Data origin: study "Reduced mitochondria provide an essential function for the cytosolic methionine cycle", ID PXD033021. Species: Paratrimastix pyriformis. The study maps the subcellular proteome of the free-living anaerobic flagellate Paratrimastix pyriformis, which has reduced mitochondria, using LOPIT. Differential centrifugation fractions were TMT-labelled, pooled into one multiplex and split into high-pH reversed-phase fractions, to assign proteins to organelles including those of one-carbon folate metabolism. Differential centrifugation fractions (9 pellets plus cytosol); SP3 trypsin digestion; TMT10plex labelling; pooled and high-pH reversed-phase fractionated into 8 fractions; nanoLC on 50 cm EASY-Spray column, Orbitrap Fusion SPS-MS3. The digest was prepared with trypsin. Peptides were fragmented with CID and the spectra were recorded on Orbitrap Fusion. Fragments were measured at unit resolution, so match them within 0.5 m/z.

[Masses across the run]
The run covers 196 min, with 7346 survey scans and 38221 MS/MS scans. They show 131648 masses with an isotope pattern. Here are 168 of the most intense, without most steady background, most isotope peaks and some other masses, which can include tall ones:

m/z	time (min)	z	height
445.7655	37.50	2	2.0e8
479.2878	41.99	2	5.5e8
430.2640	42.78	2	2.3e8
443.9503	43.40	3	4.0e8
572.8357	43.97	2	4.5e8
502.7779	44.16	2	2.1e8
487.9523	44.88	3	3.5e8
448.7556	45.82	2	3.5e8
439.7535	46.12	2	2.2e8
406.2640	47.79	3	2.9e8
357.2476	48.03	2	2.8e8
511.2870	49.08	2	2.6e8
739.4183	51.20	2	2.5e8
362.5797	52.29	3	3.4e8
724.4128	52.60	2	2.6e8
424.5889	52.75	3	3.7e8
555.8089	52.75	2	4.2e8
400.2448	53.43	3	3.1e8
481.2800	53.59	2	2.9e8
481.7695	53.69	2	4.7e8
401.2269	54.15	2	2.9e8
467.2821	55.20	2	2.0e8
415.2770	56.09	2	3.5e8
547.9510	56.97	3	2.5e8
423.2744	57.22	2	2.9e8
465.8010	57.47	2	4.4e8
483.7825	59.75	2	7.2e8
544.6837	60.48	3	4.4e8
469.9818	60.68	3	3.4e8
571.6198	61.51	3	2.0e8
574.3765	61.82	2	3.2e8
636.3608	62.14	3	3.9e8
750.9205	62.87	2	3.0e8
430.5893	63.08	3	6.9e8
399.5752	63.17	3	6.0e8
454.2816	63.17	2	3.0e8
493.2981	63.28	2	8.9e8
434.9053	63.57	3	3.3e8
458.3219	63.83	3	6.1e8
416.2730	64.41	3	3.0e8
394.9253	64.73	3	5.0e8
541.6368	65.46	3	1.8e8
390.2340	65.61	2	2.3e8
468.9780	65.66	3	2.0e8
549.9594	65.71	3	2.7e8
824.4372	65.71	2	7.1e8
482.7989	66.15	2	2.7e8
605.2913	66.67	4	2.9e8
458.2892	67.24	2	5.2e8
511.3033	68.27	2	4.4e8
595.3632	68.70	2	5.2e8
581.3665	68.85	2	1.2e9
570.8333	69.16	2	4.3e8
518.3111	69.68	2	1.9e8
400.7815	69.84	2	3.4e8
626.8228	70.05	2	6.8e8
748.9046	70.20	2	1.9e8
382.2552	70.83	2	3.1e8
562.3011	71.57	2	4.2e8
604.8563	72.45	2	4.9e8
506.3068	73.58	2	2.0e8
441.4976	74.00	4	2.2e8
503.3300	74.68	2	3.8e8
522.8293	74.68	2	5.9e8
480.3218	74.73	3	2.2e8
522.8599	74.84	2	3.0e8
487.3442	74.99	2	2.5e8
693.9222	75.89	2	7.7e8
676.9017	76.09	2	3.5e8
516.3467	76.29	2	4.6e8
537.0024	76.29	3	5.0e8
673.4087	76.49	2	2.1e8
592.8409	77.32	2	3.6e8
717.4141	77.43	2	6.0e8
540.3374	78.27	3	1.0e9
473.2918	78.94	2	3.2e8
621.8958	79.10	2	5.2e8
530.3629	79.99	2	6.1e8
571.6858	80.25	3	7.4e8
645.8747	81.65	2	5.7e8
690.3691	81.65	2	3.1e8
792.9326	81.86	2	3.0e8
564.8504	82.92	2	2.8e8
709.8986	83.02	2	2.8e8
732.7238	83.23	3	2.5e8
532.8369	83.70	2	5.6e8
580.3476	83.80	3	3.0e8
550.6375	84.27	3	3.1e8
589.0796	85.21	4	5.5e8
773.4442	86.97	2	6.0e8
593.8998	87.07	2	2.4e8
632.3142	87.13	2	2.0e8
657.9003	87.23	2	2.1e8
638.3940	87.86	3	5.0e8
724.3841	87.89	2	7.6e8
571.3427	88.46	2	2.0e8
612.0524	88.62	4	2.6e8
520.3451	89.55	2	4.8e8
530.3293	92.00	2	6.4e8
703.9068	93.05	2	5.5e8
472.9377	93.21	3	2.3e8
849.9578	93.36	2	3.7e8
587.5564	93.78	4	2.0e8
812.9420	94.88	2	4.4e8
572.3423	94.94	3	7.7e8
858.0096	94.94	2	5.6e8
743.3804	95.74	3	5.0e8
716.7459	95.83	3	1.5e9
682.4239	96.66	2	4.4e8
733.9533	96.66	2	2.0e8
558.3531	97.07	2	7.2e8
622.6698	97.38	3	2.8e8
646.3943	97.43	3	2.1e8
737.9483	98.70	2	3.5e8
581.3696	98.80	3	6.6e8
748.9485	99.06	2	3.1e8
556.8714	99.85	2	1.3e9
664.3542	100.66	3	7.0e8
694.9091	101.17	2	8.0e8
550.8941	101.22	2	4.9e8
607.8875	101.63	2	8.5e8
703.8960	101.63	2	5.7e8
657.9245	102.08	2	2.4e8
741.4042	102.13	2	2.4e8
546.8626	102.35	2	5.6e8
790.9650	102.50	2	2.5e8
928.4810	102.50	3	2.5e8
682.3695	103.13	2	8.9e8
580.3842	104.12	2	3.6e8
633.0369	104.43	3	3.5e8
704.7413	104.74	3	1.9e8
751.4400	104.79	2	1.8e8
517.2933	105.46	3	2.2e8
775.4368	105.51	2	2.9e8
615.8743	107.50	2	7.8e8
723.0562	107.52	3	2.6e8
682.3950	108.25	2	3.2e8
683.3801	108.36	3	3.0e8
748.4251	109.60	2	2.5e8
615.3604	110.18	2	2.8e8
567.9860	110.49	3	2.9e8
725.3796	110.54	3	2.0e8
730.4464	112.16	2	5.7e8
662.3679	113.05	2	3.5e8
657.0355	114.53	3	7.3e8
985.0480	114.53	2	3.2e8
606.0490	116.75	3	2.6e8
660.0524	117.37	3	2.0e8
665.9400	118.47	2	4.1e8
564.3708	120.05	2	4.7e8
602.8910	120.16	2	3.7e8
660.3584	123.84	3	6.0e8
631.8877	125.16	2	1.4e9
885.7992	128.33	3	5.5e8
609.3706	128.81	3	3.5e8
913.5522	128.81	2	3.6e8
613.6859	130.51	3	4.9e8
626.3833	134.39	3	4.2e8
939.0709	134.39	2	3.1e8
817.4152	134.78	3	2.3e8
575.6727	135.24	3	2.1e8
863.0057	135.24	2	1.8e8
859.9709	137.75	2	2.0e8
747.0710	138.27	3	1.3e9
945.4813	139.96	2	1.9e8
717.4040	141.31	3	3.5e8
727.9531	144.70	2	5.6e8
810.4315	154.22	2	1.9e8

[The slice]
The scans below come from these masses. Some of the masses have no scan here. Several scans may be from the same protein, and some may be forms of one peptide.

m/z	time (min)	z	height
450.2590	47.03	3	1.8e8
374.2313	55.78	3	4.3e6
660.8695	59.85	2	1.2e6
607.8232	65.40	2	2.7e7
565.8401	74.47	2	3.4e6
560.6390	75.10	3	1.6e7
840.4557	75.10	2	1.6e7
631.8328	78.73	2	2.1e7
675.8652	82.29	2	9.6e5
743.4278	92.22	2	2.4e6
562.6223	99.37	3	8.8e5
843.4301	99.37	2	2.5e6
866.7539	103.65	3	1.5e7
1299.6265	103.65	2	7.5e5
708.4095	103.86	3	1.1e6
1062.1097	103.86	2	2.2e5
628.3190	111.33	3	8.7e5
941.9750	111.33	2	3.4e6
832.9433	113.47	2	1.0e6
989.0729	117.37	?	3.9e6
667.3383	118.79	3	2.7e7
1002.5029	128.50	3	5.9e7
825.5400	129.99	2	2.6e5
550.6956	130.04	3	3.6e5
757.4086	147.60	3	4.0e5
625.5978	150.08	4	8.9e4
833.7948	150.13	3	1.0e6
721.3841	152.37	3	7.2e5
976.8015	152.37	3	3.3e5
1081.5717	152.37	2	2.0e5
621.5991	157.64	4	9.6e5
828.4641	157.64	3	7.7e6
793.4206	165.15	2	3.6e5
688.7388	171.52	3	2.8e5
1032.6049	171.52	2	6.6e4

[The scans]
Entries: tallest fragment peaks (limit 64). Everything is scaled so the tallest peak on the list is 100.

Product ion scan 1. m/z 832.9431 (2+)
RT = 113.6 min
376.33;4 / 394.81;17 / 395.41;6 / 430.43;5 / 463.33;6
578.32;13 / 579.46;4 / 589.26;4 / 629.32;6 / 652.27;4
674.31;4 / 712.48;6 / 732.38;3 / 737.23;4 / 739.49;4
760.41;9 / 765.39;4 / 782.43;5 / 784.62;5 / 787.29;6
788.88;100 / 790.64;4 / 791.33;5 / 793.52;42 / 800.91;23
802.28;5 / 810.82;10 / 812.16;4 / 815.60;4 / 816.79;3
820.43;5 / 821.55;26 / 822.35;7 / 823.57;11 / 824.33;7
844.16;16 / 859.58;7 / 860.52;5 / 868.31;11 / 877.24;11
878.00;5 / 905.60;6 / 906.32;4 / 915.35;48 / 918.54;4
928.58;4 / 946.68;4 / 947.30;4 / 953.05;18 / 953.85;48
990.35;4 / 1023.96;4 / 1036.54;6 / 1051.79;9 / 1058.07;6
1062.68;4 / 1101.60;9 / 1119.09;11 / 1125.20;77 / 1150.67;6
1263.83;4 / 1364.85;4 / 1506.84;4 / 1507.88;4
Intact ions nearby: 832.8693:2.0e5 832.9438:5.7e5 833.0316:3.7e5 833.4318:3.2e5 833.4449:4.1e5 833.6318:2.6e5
Fragment ions: b4 629.32, a5 732.38, y6 737.23, b5 760.41, y7-NH3 791.33, y8 905.60, b7 928.58, y9 1036.54, y10 1150.67, y12 1364.85
Possible sequences:
  (+229.16)-ATLNMPAWGYGVR (confidence 0.65)
  anything else (confidence 0.35)
From: Alpha-1,4 glucan phosphorylase (PAPYR_3115, A0ABQ8UUU0), if the peptide is right

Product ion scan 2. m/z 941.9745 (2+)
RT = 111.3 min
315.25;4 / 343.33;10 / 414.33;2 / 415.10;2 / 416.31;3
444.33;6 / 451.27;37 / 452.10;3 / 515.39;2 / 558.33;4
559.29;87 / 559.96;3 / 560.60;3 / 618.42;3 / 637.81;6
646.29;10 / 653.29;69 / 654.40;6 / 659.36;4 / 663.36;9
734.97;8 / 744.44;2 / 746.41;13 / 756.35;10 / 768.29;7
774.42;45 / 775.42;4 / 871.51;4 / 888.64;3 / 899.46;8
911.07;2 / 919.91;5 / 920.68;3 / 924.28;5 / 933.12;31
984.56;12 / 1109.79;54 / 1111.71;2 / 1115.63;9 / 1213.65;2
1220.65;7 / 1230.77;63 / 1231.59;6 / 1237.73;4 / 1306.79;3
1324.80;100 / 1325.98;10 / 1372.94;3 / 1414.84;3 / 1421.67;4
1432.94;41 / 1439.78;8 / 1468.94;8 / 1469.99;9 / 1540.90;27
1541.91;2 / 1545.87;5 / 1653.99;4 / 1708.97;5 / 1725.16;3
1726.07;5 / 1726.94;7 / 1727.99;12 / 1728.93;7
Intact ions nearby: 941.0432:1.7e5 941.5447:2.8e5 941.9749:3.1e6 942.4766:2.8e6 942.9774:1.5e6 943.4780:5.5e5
Fragment ions: a1 315.25, b1 343.33, a2 416.31, b2 444.33, y3 451.27, y3 13C 452.10, b3 559.29, a4 618.42, b4 646.29, y5 653.29, y5 13C 654.40, a5 746.41, b5-H2O 756.35, y6 768.29, b5 774.42, b5 13C 775.42, b6 871.51, y7 899.46, precursor-H2O^2+ 933.12, b7 984.56, y9 1109.79, b8 1115.63, b9-NH3 1213.65, y10-NH3 1220.65, b9 1230.77, b9 13C 1231.59, y10 1237.73, y11-H2O 1306.79, y11 1324.80, y11 13C 1325.98, b11-H2O 1414.84, y12-H2O 1421.67, b11 1432.94, y12 1439.78, y13 1540.90, y13 13C 1541.91, b12 1545.87, b13 1708.97
Possible sequences:
  (+229.16)-LTDSQPLMDSDLYR (confidence 0.99)
From: Viral life cyclerelated protein (PAPYR_4930, A0ABQ8UIS8)

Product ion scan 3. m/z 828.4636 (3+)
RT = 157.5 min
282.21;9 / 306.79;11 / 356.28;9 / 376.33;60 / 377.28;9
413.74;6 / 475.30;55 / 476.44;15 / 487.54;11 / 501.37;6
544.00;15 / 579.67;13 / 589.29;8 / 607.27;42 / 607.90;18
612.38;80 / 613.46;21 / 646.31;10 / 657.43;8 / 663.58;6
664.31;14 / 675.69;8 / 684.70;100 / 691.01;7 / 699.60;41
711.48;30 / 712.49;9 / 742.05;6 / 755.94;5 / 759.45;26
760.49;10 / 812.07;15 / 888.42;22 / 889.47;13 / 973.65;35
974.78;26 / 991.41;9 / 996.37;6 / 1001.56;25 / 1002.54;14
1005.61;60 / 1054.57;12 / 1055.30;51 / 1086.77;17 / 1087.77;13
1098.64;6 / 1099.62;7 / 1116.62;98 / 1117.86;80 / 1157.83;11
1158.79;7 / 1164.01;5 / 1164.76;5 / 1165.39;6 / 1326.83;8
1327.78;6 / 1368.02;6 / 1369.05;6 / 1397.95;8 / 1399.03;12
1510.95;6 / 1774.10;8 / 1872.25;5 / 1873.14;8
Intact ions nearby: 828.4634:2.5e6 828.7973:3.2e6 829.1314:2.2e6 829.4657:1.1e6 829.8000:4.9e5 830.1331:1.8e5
Fragment ions: y3^2+ 306.79, y4^2+ 356.28, y1 376.33, y1 13C 377.28, y5^2+ 413.74, y2 475.30, y2 13C 476.44, y6^2+ 487.54, b7^2+ 501.37, y7^2+ 544.00, y8^2+ 579.67, b3 589.29, b9^2+ 607.27, y3 612.38, y3 13C 613.46, b4 646.31, b10^2+ 664.31, y10^2+ 684.70, b11^2+ 699.60, y4 711.48, y4 13C 712.49, y11^2+ 742.05, b12^2+ 755.94, b5 759.45, b5 13C 760.49, b6 888.42, b6 13C 889.47, y6 973.65, y6 13C 974.78, b7 1001.56, b7 13C 1002.54, b17^2+ 1054.57, y7 1086.77, y7 13C 1087.77, b8-H2O 1098.64, b8-NH3 1099.62, b8 1116.62, y8 1157.83, y8 13C 1158.79, b10 1326.83, b10 13C 1327.78, y10 1368.02, y10 13C 1369.05, b12 1510.95
Possible sequences:
  (+229.16)-NNMGIEIDPLALFDVHVK(+229.16) (confidence 0.99)
From: Alpha-1,4 glucan phosphorylase (PAPYR_3115, A0ABQ8UUU0)

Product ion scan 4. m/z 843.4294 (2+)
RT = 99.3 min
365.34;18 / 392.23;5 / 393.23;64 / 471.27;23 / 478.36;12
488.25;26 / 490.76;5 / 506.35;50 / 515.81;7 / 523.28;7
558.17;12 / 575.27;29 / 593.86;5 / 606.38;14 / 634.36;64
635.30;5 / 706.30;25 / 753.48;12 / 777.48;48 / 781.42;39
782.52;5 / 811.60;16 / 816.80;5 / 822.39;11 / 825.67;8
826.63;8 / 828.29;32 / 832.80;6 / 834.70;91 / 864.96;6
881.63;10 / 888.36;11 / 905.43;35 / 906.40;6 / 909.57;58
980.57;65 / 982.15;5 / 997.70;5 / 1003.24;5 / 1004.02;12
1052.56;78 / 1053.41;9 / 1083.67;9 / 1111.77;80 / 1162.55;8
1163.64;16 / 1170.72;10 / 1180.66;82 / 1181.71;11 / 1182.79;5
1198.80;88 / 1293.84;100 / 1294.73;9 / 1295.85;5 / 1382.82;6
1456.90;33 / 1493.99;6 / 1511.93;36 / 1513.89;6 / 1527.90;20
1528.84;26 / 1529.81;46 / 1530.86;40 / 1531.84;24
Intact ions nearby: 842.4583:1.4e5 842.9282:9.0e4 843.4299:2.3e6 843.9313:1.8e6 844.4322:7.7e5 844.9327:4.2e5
Fragment ions: a1 365.34, b1 393.23, y4-NH3 471.27, a2 478.36, y4 488.25, b2 506.35, y5 575.27, a3 606.38, b3 634.36, b3 13C 635.30, y6 706.30, a4 753.48, y7 777.48, b4 781.42, b4 13C 782.52, precursor-H2O^2+ 834.70, a5 881.63, y8-NH3 888.36, y8 905.43, y8 13C 906.40, b5 909.57, b6 980.57, y9 1052.56, y9 13C 1053.41, a7 1083.67, y10-H2O 1162.55, y10-NH3 1163.64, y10 1180.66, y10 13C 1181.71, y11 1293.84, y11 13C 1294.73, b10 1382.82
Possible sequences:
  (+229.16)-YLQFQAMSPSER (confidence 0.99)
From: Alpha-1,4 glucan phosphorylase (PAPYR_3115, A0ABQ8UUU0)

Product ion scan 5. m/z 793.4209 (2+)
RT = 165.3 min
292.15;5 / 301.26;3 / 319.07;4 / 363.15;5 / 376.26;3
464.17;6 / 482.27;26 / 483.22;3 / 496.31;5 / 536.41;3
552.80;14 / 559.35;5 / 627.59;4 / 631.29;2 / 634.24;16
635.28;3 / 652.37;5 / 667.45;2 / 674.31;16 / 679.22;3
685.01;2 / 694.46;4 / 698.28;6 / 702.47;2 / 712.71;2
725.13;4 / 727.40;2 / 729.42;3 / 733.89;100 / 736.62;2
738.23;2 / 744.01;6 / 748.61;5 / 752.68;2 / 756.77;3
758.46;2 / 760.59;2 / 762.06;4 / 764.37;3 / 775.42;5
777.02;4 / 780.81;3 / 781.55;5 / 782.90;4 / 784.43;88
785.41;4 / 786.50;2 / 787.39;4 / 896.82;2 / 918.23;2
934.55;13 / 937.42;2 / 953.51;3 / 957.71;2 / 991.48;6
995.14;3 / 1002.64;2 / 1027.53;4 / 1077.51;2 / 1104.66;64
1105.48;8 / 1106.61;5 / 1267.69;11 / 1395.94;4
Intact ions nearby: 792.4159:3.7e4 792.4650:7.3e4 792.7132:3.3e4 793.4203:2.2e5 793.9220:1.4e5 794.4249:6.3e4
Fragment ions: y3-H2O 301.26, y3 319.07, y4-H2O 464.17, y4 482.27, y4 13C 483.22, b3 559.35, y6-H2O 634.24, y6 652.37, b4 674.31, precursor-H2O^2+ 784.43, b5 787.39, b6 934.55, b7 991.48, y9 1027.53, b8 1104.66, b8 13C 1105.48, b9 1267.69
Possible sequences:
  (+229.16)-DTIDIFGIYQAT (confidence 0.99)
From: Alpha-1,4 glucan phosphorylase (PAPYR_3115, A0ABQ8UUU0)

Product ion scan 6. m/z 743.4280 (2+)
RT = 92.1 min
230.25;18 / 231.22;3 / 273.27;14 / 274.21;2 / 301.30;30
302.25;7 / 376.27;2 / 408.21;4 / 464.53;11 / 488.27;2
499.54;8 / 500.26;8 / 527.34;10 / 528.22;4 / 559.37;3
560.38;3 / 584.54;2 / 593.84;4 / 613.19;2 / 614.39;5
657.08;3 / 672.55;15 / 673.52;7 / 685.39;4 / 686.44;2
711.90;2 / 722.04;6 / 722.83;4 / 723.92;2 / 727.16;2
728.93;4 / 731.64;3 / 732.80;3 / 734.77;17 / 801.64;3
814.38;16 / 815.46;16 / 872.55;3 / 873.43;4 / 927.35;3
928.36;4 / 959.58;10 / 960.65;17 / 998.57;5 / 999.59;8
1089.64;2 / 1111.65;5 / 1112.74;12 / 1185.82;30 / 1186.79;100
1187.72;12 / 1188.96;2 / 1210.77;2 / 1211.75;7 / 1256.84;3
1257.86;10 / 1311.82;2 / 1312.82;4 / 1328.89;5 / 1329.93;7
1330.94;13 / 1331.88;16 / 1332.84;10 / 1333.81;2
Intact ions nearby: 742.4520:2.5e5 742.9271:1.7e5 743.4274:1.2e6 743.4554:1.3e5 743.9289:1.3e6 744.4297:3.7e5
Fragment ions: a1 273.27, b1 301.30, y4 488.27, b3 527.34, b3 13C 528.22, y5 559.37, b4 614.39, y6 672.55, y6 13C 673.52, b5 685.39, b5 13C 686.44, precursor-H2O^2+ 734.77, y7 801.64, b6 814.38, y8 872.55, y9 959.58, b8 998.57, b9 1111.65, y11 1185.82, b10 1210.77, b11 1311.82
Possible sequences:
  (+229.16)-APESAEIALVTR (confidence 0.99)
From: Viral life cyclerelated protein (PAPYR_4930, A0ABQ8UIS8)

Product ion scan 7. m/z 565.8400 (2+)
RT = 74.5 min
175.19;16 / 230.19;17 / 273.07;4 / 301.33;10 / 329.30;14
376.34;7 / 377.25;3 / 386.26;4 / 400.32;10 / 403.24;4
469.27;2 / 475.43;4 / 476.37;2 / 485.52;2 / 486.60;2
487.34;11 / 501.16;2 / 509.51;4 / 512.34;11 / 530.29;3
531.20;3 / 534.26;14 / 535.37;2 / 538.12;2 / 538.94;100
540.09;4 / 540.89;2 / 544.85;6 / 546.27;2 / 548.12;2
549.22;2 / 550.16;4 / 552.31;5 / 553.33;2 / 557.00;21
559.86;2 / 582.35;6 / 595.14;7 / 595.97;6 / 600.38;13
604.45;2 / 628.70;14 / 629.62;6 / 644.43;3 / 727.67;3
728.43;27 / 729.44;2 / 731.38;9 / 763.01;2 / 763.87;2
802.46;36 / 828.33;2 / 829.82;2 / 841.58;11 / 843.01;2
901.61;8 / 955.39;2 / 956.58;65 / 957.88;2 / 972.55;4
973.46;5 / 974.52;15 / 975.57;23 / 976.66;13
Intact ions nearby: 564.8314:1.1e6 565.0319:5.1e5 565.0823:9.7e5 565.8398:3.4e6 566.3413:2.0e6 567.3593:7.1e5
Fragment ions: y1 175.19, y2-NH3 273.07, a1 301.33, b1 329.30, y3-NH3 386.26, b2 400.32, y3 403.24, b3-H2O 469.27, b3 487.34, precursor-H2O^2+ 557.00, b4-H2O 582.35, b4 600.38, y5 644.43, b5 728.43, b5 13C 729.44, y6 731.38, y7 802.46, b6 841.58, b7 956.58
Possible sequences:
  (+229.16)-VASIQLDR (confidence 0.99)
From: Translational elongation factor EF-1 alpha (PAPYR_4415, A0ABQ8UQ44)

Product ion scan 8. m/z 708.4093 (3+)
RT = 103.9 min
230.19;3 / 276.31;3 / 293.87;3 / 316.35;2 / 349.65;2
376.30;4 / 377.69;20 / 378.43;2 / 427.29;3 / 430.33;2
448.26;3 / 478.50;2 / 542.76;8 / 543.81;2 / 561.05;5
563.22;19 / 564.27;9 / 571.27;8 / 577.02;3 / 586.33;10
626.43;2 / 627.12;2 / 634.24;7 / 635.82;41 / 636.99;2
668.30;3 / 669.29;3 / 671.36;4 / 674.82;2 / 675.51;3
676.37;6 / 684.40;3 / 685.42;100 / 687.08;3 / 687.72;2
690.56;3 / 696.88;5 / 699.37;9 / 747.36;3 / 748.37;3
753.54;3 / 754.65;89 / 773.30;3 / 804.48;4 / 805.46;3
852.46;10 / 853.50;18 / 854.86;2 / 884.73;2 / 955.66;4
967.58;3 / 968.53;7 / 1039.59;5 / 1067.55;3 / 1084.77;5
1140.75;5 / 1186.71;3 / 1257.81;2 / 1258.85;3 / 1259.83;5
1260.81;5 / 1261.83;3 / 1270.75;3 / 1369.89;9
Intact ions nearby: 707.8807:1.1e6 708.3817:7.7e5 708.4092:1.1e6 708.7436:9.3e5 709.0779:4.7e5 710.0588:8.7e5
Fragment ions: y1 376.30, y5^2+ 377.69, b8^2+ 542.76, y3 586.33, b10^2+ 635.82, b4 684.40, b11^2+ 685.42, y5 754.65, y6 853.50, b6 884.73, b7 955.66, b8 1084.77, b10 1270.75, b11 1369.89
Possible sequences:
  (+229.16)-QIVNEAAEGEVPAPIK(+229.16) (confidence 0.99)
From: Ribosome assembly factor mrt4 (PAPYR_3132, A0ABQ8UUV4)

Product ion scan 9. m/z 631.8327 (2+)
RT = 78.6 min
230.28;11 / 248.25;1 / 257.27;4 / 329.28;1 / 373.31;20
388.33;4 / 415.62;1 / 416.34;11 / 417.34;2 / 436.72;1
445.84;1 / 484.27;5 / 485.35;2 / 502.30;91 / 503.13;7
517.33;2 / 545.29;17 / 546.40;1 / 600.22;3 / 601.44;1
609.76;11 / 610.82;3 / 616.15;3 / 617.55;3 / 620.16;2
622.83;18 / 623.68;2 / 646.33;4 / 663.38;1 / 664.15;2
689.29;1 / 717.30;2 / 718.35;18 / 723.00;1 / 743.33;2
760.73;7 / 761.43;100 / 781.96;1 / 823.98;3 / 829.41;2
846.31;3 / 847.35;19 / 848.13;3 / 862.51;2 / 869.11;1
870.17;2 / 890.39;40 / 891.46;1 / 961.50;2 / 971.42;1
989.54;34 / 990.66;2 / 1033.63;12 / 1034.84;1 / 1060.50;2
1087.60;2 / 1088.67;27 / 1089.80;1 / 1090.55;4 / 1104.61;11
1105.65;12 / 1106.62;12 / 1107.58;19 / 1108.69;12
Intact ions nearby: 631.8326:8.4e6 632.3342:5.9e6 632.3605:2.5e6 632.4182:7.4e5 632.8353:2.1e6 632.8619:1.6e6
Fragment ions: y2-NH3 257.27, y3 373.31, a1 388.33, b1 416.34, b1 13C 417.34, y4-H2O 484.27, y4 502.30, y4 13C 503.13, a2 517.33, b2 545.29, b2 13C 546.40, y5-NH3 600.22, precursor-H2O^2+ 622.83, b3 646.33, y6 718.35, b4 761.43, y7 847.35, b5 890.39, b5 13C 891.46, b6 989.54, b6 13C 990.66, b7 1088.67, b7 13C 1089.80
Possible sequences:
  (+229.16)-WETDEVVR (confidence 0.99)
From: Alpha-1,4 glucan phosphorylase (PAPYR_3115, A0ABQ8UUU0)

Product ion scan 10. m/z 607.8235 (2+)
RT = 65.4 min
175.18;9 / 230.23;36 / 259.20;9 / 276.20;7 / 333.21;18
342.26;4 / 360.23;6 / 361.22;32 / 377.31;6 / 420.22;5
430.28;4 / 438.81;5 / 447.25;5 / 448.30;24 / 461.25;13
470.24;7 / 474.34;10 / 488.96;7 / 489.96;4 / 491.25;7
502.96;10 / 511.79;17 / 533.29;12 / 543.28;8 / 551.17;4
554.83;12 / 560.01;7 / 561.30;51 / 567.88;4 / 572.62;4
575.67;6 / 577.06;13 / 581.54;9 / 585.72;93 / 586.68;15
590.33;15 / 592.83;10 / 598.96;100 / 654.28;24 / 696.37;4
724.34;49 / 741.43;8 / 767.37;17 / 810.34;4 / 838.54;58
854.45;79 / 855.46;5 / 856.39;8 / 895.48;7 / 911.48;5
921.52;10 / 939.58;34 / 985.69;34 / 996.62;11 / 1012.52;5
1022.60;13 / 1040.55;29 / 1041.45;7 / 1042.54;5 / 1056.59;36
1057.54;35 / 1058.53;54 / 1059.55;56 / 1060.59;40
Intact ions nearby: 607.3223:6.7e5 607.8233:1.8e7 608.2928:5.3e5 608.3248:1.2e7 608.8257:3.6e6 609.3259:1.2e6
Fragment ions: y1 175.18, y2-NH3 259.20, y2 276.20, a1 333.21, y3-NH3 360.23, b1 361.22, y3 377.31, a2 420.22, b2-H2O 430.28, b2 448.30, y4-NH3 474.34, y4 491.25, a3 533.29, b3-H2O 543.28, b3 561.30, precursor-H2O^2+ 598.96, y5 654.28, a4 696.37, b4 724.34, y6 767.37, b5 838.54, y7 854.45, y7 13C 855.46, a6 911.48, b6-H2O 921.52, b6 939.58, a7 1012.52, b7-H2O 1022.60, b7 1040.55, b7 13C 1041.45
Possible sequences:
  (+229.16)-MSIYNTTR (confidence 0.99)
From: Alpha-1,4 glucan phosphorylase (PAPYR_3115, A0ABQ8UUU0)

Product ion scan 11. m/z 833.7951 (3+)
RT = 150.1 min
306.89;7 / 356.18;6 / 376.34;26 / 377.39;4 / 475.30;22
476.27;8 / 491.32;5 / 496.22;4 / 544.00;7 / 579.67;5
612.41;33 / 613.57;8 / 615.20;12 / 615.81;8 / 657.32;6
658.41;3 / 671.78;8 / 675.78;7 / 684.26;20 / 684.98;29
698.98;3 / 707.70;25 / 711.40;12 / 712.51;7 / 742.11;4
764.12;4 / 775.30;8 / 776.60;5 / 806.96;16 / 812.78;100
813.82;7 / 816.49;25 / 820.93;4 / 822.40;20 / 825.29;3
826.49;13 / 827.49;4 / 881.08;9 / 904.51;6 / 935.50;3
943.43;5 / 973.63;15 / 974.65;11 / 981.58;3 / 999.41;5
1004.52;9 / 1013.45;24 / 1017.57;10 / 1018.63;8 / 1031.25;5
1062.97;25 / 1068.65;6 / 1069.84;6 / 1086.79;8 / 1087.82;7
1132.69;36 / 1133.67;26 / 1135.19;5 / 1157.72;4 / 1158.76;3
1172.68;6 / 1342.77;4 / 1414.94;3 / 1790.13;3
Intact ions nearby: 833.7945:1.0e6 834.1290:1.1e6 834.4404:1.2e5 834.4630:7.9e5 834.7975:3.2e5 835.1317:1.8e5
Compared with scan 3, the neutral mass is about 15.99 Da heavier. Recurring here: scan 3's y4, y4^2+, y6, y7, y7^2+, y8, y10^2+ and y11^2+. Shifted by that mass, divided by the ion's charge: scan 3's b5 to 775.30, b6 to 904.51, b7 to 1017.57, b8 to 1132.69, b9^2+ to 615.20.
Fragment ions: y3^2+ 306.89, y4^2+ 356.18, y1 376.34, y1 13C 377.39, y2 475.30, y2 13C 476.27, y7^2+ 544.00, y3 612.41, y3 13C 613.57, b9^2+ 615.20, b10^2+ 671.78, y10^2+ 684.26, b11^2+ 707.70, y4 711.40, y4 13C 712.51, y11^2+ 742.11, b12^2+ 764.12, b5 775.30, y5 826.49, y5 13C 827.49, b6 904.51, b15-H2O^2+ 935.50, y6 973.63, y6 13C 974.65, b16^2+ 1013.45, b7 1017.57, b7 13C 1018.63, b17^2+ 1062.97, y7-H2O 1068.65, y7 1086.79, b8 1132.69, b8 13C 1133.67, y8 1157.72, b10 1342.77
Possible sequences:
  (+229.16)-NNM(+15.99)GIEIDPLALFDVHVK(+229.16) (confidence 0.99)
From: Alpha-1,4 glucan phosphorylase (PAPYR_3115, A0ABQ8UUU0)

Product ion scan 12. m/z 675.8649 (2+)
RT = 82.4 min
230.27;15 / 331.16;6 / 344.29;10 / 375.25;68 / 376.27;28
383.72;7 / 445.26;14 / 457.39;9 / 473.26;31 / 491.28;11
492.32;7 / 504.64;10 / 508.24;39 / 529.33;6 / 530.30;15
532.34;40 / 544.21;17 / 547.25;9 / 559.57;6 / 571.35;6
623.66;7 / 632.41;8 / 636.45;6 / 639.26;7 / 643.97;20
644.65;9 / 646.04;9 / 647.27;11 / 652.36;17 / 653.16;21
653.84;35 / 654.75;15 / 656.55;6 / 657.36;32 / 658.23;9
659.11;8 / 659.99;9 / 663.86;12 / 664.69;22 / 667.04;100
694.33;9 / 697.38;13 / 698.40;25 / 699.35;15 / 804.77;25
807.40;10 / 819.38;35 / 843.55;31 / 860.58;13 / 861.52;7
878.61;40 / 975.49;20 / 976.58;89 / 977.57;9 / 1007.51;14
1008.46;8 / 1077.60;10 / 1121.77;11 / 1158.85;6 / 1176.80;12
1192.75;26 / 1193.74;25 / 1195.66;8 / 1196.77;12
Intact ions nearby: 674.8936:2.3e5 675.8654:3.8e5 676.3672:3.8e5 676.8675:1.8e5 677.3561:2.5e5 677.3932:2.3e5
Fragment ions: b1 344.29, y3 375.25, a2 445.26, b2 473.26, y5-H2O 529.33, y5-NH3 530.30, b3 544.21, y5 547.25, b4-H2O 639.26, b4 657.36, b4 13C 658.23, precursor-H2O^2+ 667.04, y6 694.33, y7 807.40, b6-H2O 843.55, y8 878.61, b7 976.58, b7 13C 977.57, y9 1007.51, y9 13C 1008.46, b8 1077.60, b9-H2O 1158.85, b9 1176.80
Possible sequences:
  (+229.16)-NEALFGDTVR (confidence 0.99)
From: Protein kinase domain-containing protein (PAPYR_5306, A0ABQ8UN91)

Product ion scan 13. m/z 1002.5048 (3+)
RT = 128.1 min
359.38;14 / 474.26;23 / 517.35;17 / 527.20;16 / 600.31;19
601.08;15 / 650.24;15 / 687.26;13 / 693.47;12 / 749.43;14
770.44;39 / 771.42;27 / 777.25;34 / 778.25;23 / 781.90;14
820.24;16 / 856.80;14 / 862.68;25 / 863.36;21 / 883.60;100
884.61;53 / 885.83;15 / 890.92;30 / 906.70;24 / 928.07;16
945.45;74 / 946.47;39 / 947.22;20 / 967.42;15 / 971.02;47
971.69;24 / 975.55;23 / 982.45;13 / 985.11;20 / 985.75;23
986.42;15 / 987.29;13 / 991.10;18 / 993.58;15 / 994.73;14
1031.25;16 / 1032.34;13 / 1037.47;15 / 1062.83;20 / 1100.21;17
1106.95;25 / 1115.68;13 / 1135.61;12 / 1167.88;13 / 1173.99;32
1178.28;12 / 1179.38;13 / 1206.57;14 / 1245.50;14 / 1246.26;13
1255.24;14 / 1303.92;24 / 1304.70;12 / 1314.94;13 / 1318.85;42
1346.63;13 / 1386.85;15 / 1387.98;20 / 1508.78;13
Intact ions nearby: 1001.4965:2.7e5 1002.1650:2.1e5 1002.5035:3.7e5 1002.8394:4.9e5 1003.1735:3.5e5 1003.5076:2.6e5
Fragment ions: y3 359.38, y5 517.35, b4 600.31, b6 770.44, y7 777.25, b15^2+ 856.80, b7 883.60, b7 13C 884.61, y9 945.45, y9 13C 946.47, b19^2+ 1031.25, y12 1206.57, b23^2+ 1245.50, y16 1508.78
Possible sequences:
  (+229.16)-GDVVGLLPNFQQSAGSGGM(+15.99)PAPYSASPR (confidence 0.90)
From: Alpha-1,4 glucan phosphorylase (PAPYR_3115, A0ABQ8UUU0)

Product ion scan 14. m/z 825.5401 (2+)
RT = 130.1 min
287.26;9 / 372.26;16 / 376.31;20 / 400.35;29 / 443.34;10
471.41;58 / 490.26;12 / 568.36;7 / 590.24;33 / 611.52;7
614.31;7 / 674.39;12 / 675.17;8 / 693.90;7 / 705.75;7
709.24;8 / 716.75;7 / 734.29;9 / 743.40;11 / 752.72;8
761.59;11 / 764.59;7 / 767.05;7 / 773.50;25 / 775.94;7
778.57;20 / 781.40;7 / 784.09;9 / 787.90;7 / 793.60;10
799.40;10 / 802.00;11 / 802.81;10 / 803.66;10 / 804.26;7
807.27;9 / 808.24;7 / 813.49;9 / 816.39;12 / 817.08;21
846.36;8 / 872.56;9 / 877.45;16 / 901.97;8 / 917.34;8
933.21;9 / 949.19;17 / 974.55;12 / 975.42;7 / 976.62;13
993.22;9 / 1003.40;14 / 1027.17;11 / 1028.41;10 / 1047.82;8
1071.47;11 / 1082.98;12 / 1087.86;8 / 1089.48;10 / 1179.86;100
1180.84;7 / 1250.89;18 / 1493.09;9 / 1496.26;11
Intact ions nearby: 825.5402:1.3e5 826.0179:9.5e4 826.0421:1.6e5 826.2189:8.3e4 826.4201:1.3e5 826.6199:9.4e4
Fragment ions: b1 287.26, a2 372.26, y1 376.31, b2 400.35, a3 443.34, b3 471.41, y2 490.26, b4 568.36, y9^2+ 590.24, y4 674.39, y5 773.50, b6 778.57, precursor-H2O^2+ 816.39, y6 872.56, b7 877.45, b8 976.62, b9 1047.82, y8 1082.98, y9 1179.86, y9 13C 1180.84, y10 1250.89
Possible sequences:
  (+229.16)-GLAPPLVVALNK(+229.16) (confidence 0.99)
From: Translational elongation factor EF-1 alpha (PAPYR_4415, A0ABQ8UQ44)

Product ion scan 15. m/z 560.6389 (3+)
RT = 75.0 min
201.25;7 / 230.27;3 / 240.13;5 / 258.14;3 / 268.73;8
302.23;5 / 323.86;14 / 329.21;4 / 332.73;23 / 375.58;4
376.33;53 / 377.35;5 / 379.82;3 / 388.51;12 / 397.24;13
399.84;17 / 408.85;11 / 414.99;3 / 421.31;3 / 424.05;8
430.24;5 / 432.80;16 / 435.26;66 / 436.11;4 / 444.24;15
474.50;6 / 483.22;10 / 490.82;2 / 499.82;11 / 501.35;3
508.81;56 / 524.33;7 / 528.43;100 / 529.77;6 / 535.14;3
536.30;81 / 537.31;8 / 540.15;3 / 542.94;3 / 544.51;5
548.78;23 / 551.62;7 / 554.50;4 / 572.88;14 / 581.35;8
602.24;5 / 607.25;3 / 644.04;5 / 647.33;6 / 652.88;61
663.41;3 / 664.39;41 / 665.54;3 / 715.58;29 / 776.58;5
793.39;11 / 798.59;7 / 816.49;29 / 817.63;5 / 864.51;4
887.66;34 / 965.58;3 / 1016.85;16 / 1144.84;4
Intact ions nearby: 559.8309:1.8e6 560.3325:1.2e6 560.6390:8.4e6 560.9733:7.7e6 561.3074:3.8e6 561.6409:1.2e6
Fragment ions: y2^2+ 268.73, b1 329.21, y3^2+ 332.73, y1 376.33, y1 13C 377.35, y4^2+ 397.24, b6-H2O^2+ 399.84, b6^2+ 408.85, y5^2+ 432.80, b7-H2O^2+ 435.26, b7^2+ 444.24, y6^2+ or b3-H2O 483.22, b8-H2O^2+ 499.82, b3 501.35, b8^2+ 508.81, y2 536.30, y2 13C 537.31, b9^2+ 572.88, y8-H2O^2+ 581.35, b4 602.24, y3-NH3 647.33, b10^2+ 652.88, y3 664.39, y3 13C 665.54, b5 715.58, y4 793.39, b6 816.49, b6 13C 817.63, y5 864.51, b7 887.66, y6 965.58
Possible sequences:
  (+229.16)-VGDTLTAEQC(+57.02)K(+229.16) (confidence 0.99)
From: Ribosome assembly factor mrt4 (PAPYR_3132, A0ABQ8UUV4)

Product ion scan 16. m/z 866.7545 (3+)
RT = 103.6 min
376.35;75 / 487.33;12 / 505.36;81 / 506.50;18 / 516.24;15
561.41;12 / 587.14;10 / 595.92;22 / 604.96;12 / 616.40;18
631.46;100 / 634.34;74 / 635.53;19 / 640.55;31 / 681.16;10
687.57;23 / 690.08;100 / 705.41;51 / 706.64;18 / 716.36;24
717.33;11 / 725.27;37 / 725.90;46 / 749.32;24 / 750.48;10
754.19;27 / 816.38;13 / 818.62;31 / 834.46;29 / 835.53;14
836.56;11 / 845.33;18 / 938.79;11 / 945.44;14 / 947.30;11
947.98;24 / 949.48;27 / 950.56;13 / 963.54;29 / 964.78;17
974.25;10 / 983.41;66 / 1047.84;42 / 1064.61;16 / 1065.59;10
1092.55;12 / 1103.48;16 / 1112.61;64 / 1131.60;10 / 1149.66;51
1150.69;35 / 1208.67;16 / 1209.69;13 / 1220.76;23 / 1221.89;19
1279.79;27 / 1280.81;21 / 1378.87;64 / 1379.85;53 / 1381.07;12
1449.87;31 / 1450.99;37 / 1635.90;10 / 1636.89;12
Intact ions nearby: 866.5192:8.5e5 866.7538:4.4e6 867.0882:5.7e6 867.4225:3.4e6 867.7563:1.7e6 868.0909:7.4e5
Fragment ions: y1 376.35, y2-H2O 487.33, y2 505.36, y2 13C 506.50, b10-H2O^2+ 595.92, b10^2+ 604.96, y3-H2O 616.40, b11-H2O^2+ 631.46, y3 634.34, y3 13C 635.53, b11^2+ 640.55, b12-H2O^2+ 681.16, b12^2+ 690.08, y4 705.41, b13^2+ 725.27, b5 749.32, b5 13C 750.48, b14^2+ 754.19, y5-H2O or y14-H2O^2+ 816.38, b15^2+ 818.62, y5 834.46, y5 13C 835.53, y6-H2O 945.44, b7 949.48, b7 13C 950.56, y6 963.54, b18-H2O^2+ 974.25, b18^2+ 983.41, b19^2+ 1047.84, b8 1064.61, b8 13C 1065.59, y7 1092.55, b9-H2O or b20-H2O^2+ 1103.48, y8-H2O 1131.60, y8 1149.66, y8 13C 1150.69, b10 1208.67, b10 13C 1209.69, y9 1220.76, y9 13C 1221.89, b11 1279.79, b11 13C 1280.81, b12 1378.87, b12 13C 1379.85, b13 1449.87, b15 1635.90, b15 13C 1636.89
Possible sequences:
  (+229.16)-EGGFESLDGSAVAGEEEAEEK(+229.16) (confidence 0.99)
From: Ribosome assembly factor mrt4 (PAPYR_3132, A0ABQ8UUV4)

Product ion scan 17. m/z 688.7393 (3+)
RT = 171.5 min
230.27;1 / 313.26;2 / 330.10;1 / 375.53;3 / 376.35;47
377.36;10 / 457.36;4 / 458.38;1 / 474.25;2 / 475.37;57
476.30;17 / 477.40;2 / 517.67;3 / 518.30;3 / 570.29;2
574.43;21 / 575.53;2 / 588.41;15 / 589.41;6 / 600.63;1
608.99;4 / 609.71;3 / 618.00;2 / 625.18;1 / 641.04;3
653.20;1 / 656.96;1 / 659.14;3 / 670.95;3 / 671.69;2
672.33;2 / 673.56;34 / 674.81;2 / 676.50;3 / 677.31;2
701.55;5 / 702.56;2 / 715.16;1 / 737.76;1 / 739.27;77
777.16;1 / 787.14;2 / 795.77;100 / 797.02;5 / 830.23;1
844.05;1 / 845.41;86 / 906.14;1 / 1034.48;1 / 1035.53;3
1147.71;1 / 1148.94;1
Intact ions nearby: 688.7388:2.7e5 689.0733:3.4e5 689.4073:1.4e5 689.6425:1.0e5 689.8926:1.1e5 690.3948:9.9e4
Fragment ions: y1 376.35, y2-H2O 457.36, y2-H2O 13C 458.38, y2 475.37, y2 13C 476.30, b8^2+ 574.43, y3 588.41, y3 13C 589.41, b9-H2O^2+ 608.99, b9^2+ 618.00, b10-H2O^2+ 673.56, b4 676.50, b4 13C 677.31, y4 701.55, y4 13C 702.56, b11^2+ 739.27, b12^2+ 795.77, b13^2+ 845.41, b8 1147.71
Possible sequences:
  (+229.16)-FAEVTQELSELLVK(+229.16) (confidence 0.99)
From: Translational elongation factor EF-1 alpha (PAPYR_4415, A0ABQ8UQ44)

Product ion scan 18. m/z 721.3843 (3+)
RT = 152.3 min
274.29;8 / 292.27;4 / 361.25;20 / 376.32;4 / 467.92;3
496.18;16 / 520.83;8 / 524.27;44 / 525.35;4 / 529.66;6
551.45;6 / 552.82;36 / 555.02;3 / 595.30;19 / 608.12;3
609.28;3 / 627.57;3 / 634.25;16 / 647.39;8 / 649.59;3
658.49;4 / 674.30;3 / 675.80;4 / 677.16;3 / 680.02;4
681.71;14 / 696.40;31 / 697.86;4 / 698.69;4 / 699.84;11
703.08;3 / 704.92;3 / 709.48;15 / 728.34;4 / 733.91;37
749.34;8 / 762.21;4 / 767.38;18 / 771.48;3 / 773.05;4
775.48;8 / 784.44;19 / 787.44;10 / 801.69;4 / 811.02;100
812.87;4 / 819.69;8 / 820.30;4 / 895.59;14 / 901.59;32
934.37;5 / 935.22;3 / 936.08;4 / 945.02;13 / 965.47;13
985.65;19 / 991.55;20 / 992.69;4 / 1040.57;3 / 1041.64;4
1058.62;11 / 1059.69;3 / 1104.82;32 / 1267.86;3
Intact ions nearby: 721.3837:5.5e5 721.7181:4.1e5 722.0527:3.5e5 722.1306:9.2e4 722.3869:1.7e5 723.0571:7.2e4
Relative to scan 5, the neutral mass is about 576.30 Da heavier. Shared peaks include that scan's b4, b5, b7 and b8. Shifted by that mass: that scan's y3 to 895.59 (y8 here), y4 to 1058.62 (y9 here).
Fragment ions: y2 274.29, y3 361.25, y9-H2O^2+ 520.83, y4 524.27, y4 13C 525.35, b8^2+ 552.82, y5 595.30, b9^2+ 634.25, b4 674.30, y6 696.40, b11^2+ 733.91, y7-H2O 749.34, y7 767.38, b12-H2O^2+ 775.48, b12^2+ 784.44, b5 787.44, b13-H2O^2+ 811.02, y8 895.59, b14^2+ 901.59, b15-H2O^2+ 936.08, b15^2+ 945.02, b16-H2O^2+ 985.65, b7 991.55, b7 13C 992.69, y9-H2O 1040.57, y9 1058.62, y9 13C 1059.69, b8 1104.82
Possible sequences:
  (+229.16)-DTIDIFGIYQATAYSVR (confidence 0.99)
From: Alpha-1,4 glucan phosphorylase (PAPYR_3115, A0ABQ8UUU0)

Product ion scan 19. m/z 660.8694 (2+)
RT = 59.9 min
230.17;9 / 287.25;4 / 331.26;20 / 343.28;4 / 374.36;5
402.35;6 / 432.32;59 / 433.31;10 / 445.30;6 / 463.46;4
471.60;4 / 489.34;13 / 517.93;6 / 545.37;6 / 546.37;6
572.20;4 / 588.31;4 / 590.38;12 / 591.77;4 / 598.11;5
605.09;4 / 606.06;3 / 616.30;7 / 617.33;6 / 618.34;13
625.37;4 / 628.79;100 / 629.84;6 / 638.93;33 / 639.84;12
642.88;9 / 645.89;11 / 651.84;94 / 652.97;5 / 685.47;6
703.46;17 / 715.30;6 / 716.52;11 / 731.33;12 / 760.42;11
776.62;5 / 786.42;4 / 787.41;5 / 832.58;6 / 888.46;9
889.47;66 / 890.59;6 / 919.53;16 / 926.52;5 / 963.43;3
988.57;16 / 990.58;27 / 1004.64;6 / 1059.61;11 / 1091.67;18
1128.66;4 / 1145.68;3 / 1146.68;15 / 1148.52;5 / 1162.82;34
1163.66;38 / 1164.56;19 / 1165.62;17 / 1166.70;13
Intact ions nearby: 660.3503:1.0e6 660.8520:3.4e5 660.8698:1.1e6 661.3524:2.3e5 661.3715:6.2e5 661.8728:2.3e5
Fragment ions: b1 331.26, a2 374.36, b2 402.35, y4 432.32, y4 13C 433.31, b3 489.34, b4 590.38, y6 618.34, precursor-H2O^2+ 651.84, b5-H2O 685.47, b5 703.46, y7 731.33, b6 760.42, y8 832.58, b7 889.47, b7 13C 890.59, y9 919.53, b8 988.57, y10 990.58, b9 1059.61, b10-H2O 1128.66, b10 1146.68
Possible sequences:
  (+229.16)-TASTIGEVASR (confidence 0.99)
From: Protein kinase domain-containing protein (PAPYR_5306, A0ABQ8UN91)

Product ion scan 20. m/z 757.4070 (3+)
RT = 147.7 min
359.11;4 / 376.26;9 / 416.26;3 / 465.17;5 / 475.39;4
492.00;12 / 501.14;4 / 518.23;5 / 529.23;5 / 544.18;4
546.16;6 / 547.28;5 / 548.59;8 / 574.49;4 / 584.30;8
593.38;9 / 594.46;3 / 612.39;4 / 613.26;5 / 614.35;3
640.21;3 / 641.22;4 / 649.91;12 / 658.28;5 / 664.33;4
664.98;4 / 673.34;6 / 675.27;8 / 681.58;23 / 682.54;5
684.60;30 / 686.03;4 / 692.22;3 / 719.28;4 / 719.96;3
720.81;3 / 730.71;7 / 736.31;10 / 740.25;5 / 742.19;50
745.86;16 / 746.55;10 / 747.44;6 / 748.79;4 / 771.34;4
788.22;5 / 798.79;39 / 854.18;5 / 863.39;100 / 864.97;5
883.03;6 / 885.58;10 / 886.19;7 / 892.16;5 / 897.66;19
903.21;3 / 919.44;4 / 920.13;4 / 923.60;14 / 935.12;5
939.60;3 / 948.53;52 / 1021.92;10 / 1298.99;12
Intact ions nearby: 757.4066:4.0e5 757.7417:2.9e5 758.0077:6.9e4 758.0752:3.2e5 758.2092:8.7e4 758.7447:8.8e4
Compared with scan 11, this peptide measures about 229.16 Da lighter. The peaks in common include that scan's y2, y3, y10^2+ and y11^2+. Moved by the same mass: scan 11's b5 to 546.16, b6 to 675.27, b7 to 788.22.
Fragment ions: y1 or b3 376.26, y2 475.39, b9-H2O^2+ 492.00, b5-NH3 529.23, b5 546.16, b10-H2O^2+ 548.59, y3 612.39, b6-NH3 658.28, b6 675.27, y16^3+ 681.58, y10^2+ 684.60, y11^2+ 742.19, b7 788.22, y12^2+ 798.79, y13^2+ 863.39, y14^2+ 919.44, y16^2+ 1021.92
Possible sequences:
  NNM(+15.99)GIEIDPLALFDVHVK(+229.16) (confidence 0.99)
From: Alpha-1,4 glucan phosphorylase (PAPYR_3115, A0ABQ8UUU0)

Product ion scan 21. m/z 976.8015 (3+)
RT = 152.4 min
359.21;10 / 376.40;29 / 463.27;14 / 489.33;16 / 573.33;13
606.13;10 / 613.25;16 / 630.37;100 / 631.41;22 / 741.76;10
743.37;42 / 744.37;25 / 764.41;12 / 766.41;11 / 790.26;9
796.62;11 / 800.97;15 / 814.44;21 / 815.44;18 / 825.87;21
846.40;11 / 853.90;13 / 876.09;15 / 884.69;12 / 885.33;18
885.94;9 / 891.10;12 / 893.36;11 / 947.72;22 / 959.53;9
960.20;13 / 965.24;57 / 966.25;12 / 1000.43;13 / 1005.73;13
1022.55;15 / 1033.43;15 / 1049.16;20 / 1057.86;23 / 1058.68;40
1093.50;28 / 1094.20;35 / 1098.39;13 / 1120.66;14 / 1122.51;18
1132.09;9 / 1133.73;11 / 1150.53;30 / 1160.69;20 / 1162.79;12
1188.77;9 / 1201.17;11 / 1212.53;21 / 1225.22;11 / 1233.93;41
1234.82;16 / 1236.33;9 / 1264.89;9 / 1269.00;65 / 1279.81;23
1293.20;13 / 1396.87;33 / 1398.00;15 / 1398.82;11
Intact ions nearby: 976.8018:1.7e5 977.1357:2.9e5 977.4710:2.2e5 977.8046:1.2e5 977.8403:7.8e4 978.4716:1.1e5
Fragment ions: b1 359.21, y6 573.33, y7-NH3 613.25, y7 630.37, y7 13C 631.41, y8 743.37, y8 13C 744.37, y9 814.44, b13-H2O^2+ 876.09, y10 or b13^2+ 885.33, b14^2+ 965.24, y11 1000.43, b7 1005.73, b15^2+ 1022.55, b16-H2O^2+ 1049.16, b16^2+ 1057.86, b17^2+ 1093.50, b8 1120.66, b18^2+ 1150.53, y12 1160.69, b9 1233.93, b9 13C 1234.82, b10 1396.87, b10 13C 1398.00
Possible sequences:
  (+229.16)-ELGFTLDDLYDQEC(+57.02)DAALGNGGLGR (confidence 0.99)
From: Alpha-1,4 glucan phosphorylase (PAPYR_3115, A0ABQ8UUU0)

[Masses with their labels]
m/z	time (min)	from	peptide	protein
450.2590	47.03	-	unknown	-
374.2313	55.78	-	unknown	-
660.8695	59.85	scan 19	(+229.16)-TASTIGEVASR	Protein kinase domain-containing protein (A0ABQ8UN91)
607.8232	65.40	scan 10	(+229.16)-MSIYNTTR	Alpha-1,4 glucan phosphorylase (A0ABQ8UUU0)
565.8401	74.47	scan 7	(+229.16)-VASIQLDR	Translational elongation factor EF-1 alpha (A0ABQ8UQ44)
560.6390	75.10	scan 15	(+229.16)-VGDTLTAEQC(+57.02)K(+229.16)	Ribosome assembly factor mrt4 (A0ABQ8UUV4)
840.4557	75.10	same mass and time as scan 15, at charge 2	(+229.16)-VGDTLTAEQC(+57.02)K(+229.16)	Ribosome assembly factor mrt4 (A0ABQ8UUV4)
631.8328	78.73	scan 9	(+229.16)-WETDEVVR	Alpha-1,4 glucan phosphorylase (A0ABQ8UUU0)
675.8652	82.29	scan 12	(+229.16)-NEALFGDTVR	Protein kinase domain-containing protein (A0ABQ8UN91)
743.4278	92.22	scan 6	(+229.16)-APESAEIALVTR	Viral life cyclerelated protein (A0ABQ8UIS8)
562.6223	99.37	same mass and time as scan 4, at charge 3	(+229.16)-YLQFQAMSPSER	Alpha-1,4 glucan phosphorylase (A0ABQ8UUU0)
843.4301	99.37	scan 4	(+229.16)-YLQFQAMSPSER	Alpha-1,4 glucan phosphorylase (A0ABQ8UUU0)
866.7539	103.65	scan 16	(+229.16)-EGGFESLDGSAVAGEEEAEEK(+229.16)	Ribosome assembly factor mrt4 (A0ABQ8UUV4)
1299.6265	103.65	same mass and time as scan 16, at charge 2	(+229.16)-EGGFESLDGSAVAGEEEAEEK(+229.16)	Ribosome assembly factor mrt4 (A0ABQ8UUV4)
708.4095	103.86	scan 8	(+229.16)-QIVNEAAEGEVPAPIK(+229.16)	Ribosome assembly factor mrt4 (A0ABQ8UUV4)
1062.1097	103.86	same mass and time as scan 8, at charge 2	(+229.16)-QIVNEAAEGEVPAPIK(+229.16)	Ribosome assembly factor mrt4 (A0ABQ8UUV4)
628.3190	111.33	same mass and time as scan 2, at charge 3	(+229.16)-LTDSQPLMDSDLYR	Viral life cyclerelated protein (A0ABQ8UIS8)
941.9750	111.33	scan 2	(+229.16)-LTDSQPLMDSDLYR	Viral life cyclerelated protein (A0ABQ8UIS8)
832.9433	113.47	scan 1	(+229.16)-ATLNMPAWGYGVR (uncertain)	Alpha-1,4 glucan phosphorylase (A0ABQ8UUU0), if the peptide is right
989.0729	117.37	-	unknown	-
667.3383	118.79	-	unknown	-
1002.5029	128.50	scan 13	(+229.16)-GDVVGLLPNFQQSAGSGGM(+15.99)PAPYSASPR	Alpha-1,4 glucan phosphorylase (A0ABQ8UUU0)
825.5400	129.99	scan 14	(+229.16)-GLAPPLVVALNK(+229.16)	Translational elongation factor EF-1 alpha (A0ABQ8UQ44)
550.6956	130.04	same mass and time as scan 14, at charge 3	(+229.16)-GLAPPLVVALNK(+229.16)	Translational elongation factor EF-1 alpha (A0ABQ8UQ44)
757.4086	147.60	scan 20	NNM(+15.99)GIEIDPLALFDVHVK(+229.16)	Alpha-1,4 glucan phosphorylase (A0ABQ8UUU0)
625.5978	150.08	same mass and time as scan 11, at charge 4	(+229.16)-NNM(+15.99)GIEIDPLALFDVHVK(+229.16)	Alpha-1,4 glucan phosphorylase (A0ABQ8UUU0)
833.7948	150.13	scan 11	(+229.16)-NNM(+15.99)GIEIDPLALFDVHVK(+229.16)	Alpha-1,4 glucan phosphorylase (A0ABQ8UUU0)
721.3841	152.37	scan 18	(+229.16)-DTIDIFGIYQATAYSVR	Alpha-1,4 glucan phosphorylase (A0ABQ8UUU0)
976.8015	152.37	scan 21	(+229.16)-ELGFTLDDLYDQEC(+57.02)DAALGNGGLGR	Alpha-1,4 glucan phosphorylase (A0ABQ8UUU0)
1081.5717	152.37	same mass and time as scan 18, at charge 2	(+229.16)-DTIDIFGIYQATAYSVR	Alpha-1,4 glucan phosphorylase (A0ABQ8UUU0)
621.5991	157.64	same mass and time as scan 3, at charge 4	(+229.16)-NNMGIEIDPLALFDVHVK(+229.16)	Alpha-1,4 glucan phosphorylase (A0ABQ8UUU0)
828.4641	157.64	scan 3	(+229.16)-NNMGIEIDPLALFDVHVK(+229.16)	Alpha-1,4 glucan phosphorylase (A0ABQ8UUU0)
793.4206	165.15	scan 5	(+229.16)-DTIDIFGIYQAT	Alpha-1,4 glucan phosphorylase (A0ABQ8UUU0)
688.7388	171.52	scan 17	(+229.16)-FAEVTQELSELLVK(+229.16)	Translational elongation factor EF-1 alpha (A0ABQ8UQ44)
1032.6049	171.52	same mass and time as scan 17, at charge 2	(+229.16)-FAEVTQELSELLVK(+229.16)	Translational elongation factor EF-1 alpha (A0ABQ8UQ44)

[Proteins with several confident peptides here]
- Scans 2 and 6: 2 peptides of Viral life cyclerelated protein (PAPYR_4930, A0ABQ8UIS8). These scans cover residues 110-123 and 290-301 of its 1254 residues.
- Scans 3, 4, 5, 9, 10, 11, 13, 18, 20 and 21: 8 peptides of Alpha-1,4 glucan phosphorylase (PAPYR_3115, A0ABQ8UUU0). These scans cover residues 38-65, 98-114, 168-192, 275-282, 606-623, 642-653 and 839-846 of its 891 residues. Scan 1 may belong here too.
- Scans 7, 14 and 17: 3 peptides of Translational elongation factor EF-1 alpha (PAPYR_4415, A0ABQ8UQ44). These scans cover residues 461-472, 491-504 and 716-723 of its 949 residues.
- Scans 8, 15 and 16: 3 peptides of Ribosome assembly factor mrt4 (PAPYR_3132, A0ABQ8UUV4). These scans cover residues 142-157, 191-201 and 224-244 of its 251 residues.
- Scans 12 and 19: 2 peptides of Protein kinase domain-containing protein (PAPYR_5306, A0ABQ8UN91). These scans cover residues 1968-1978 and 2440-2449 of its 3215 residues.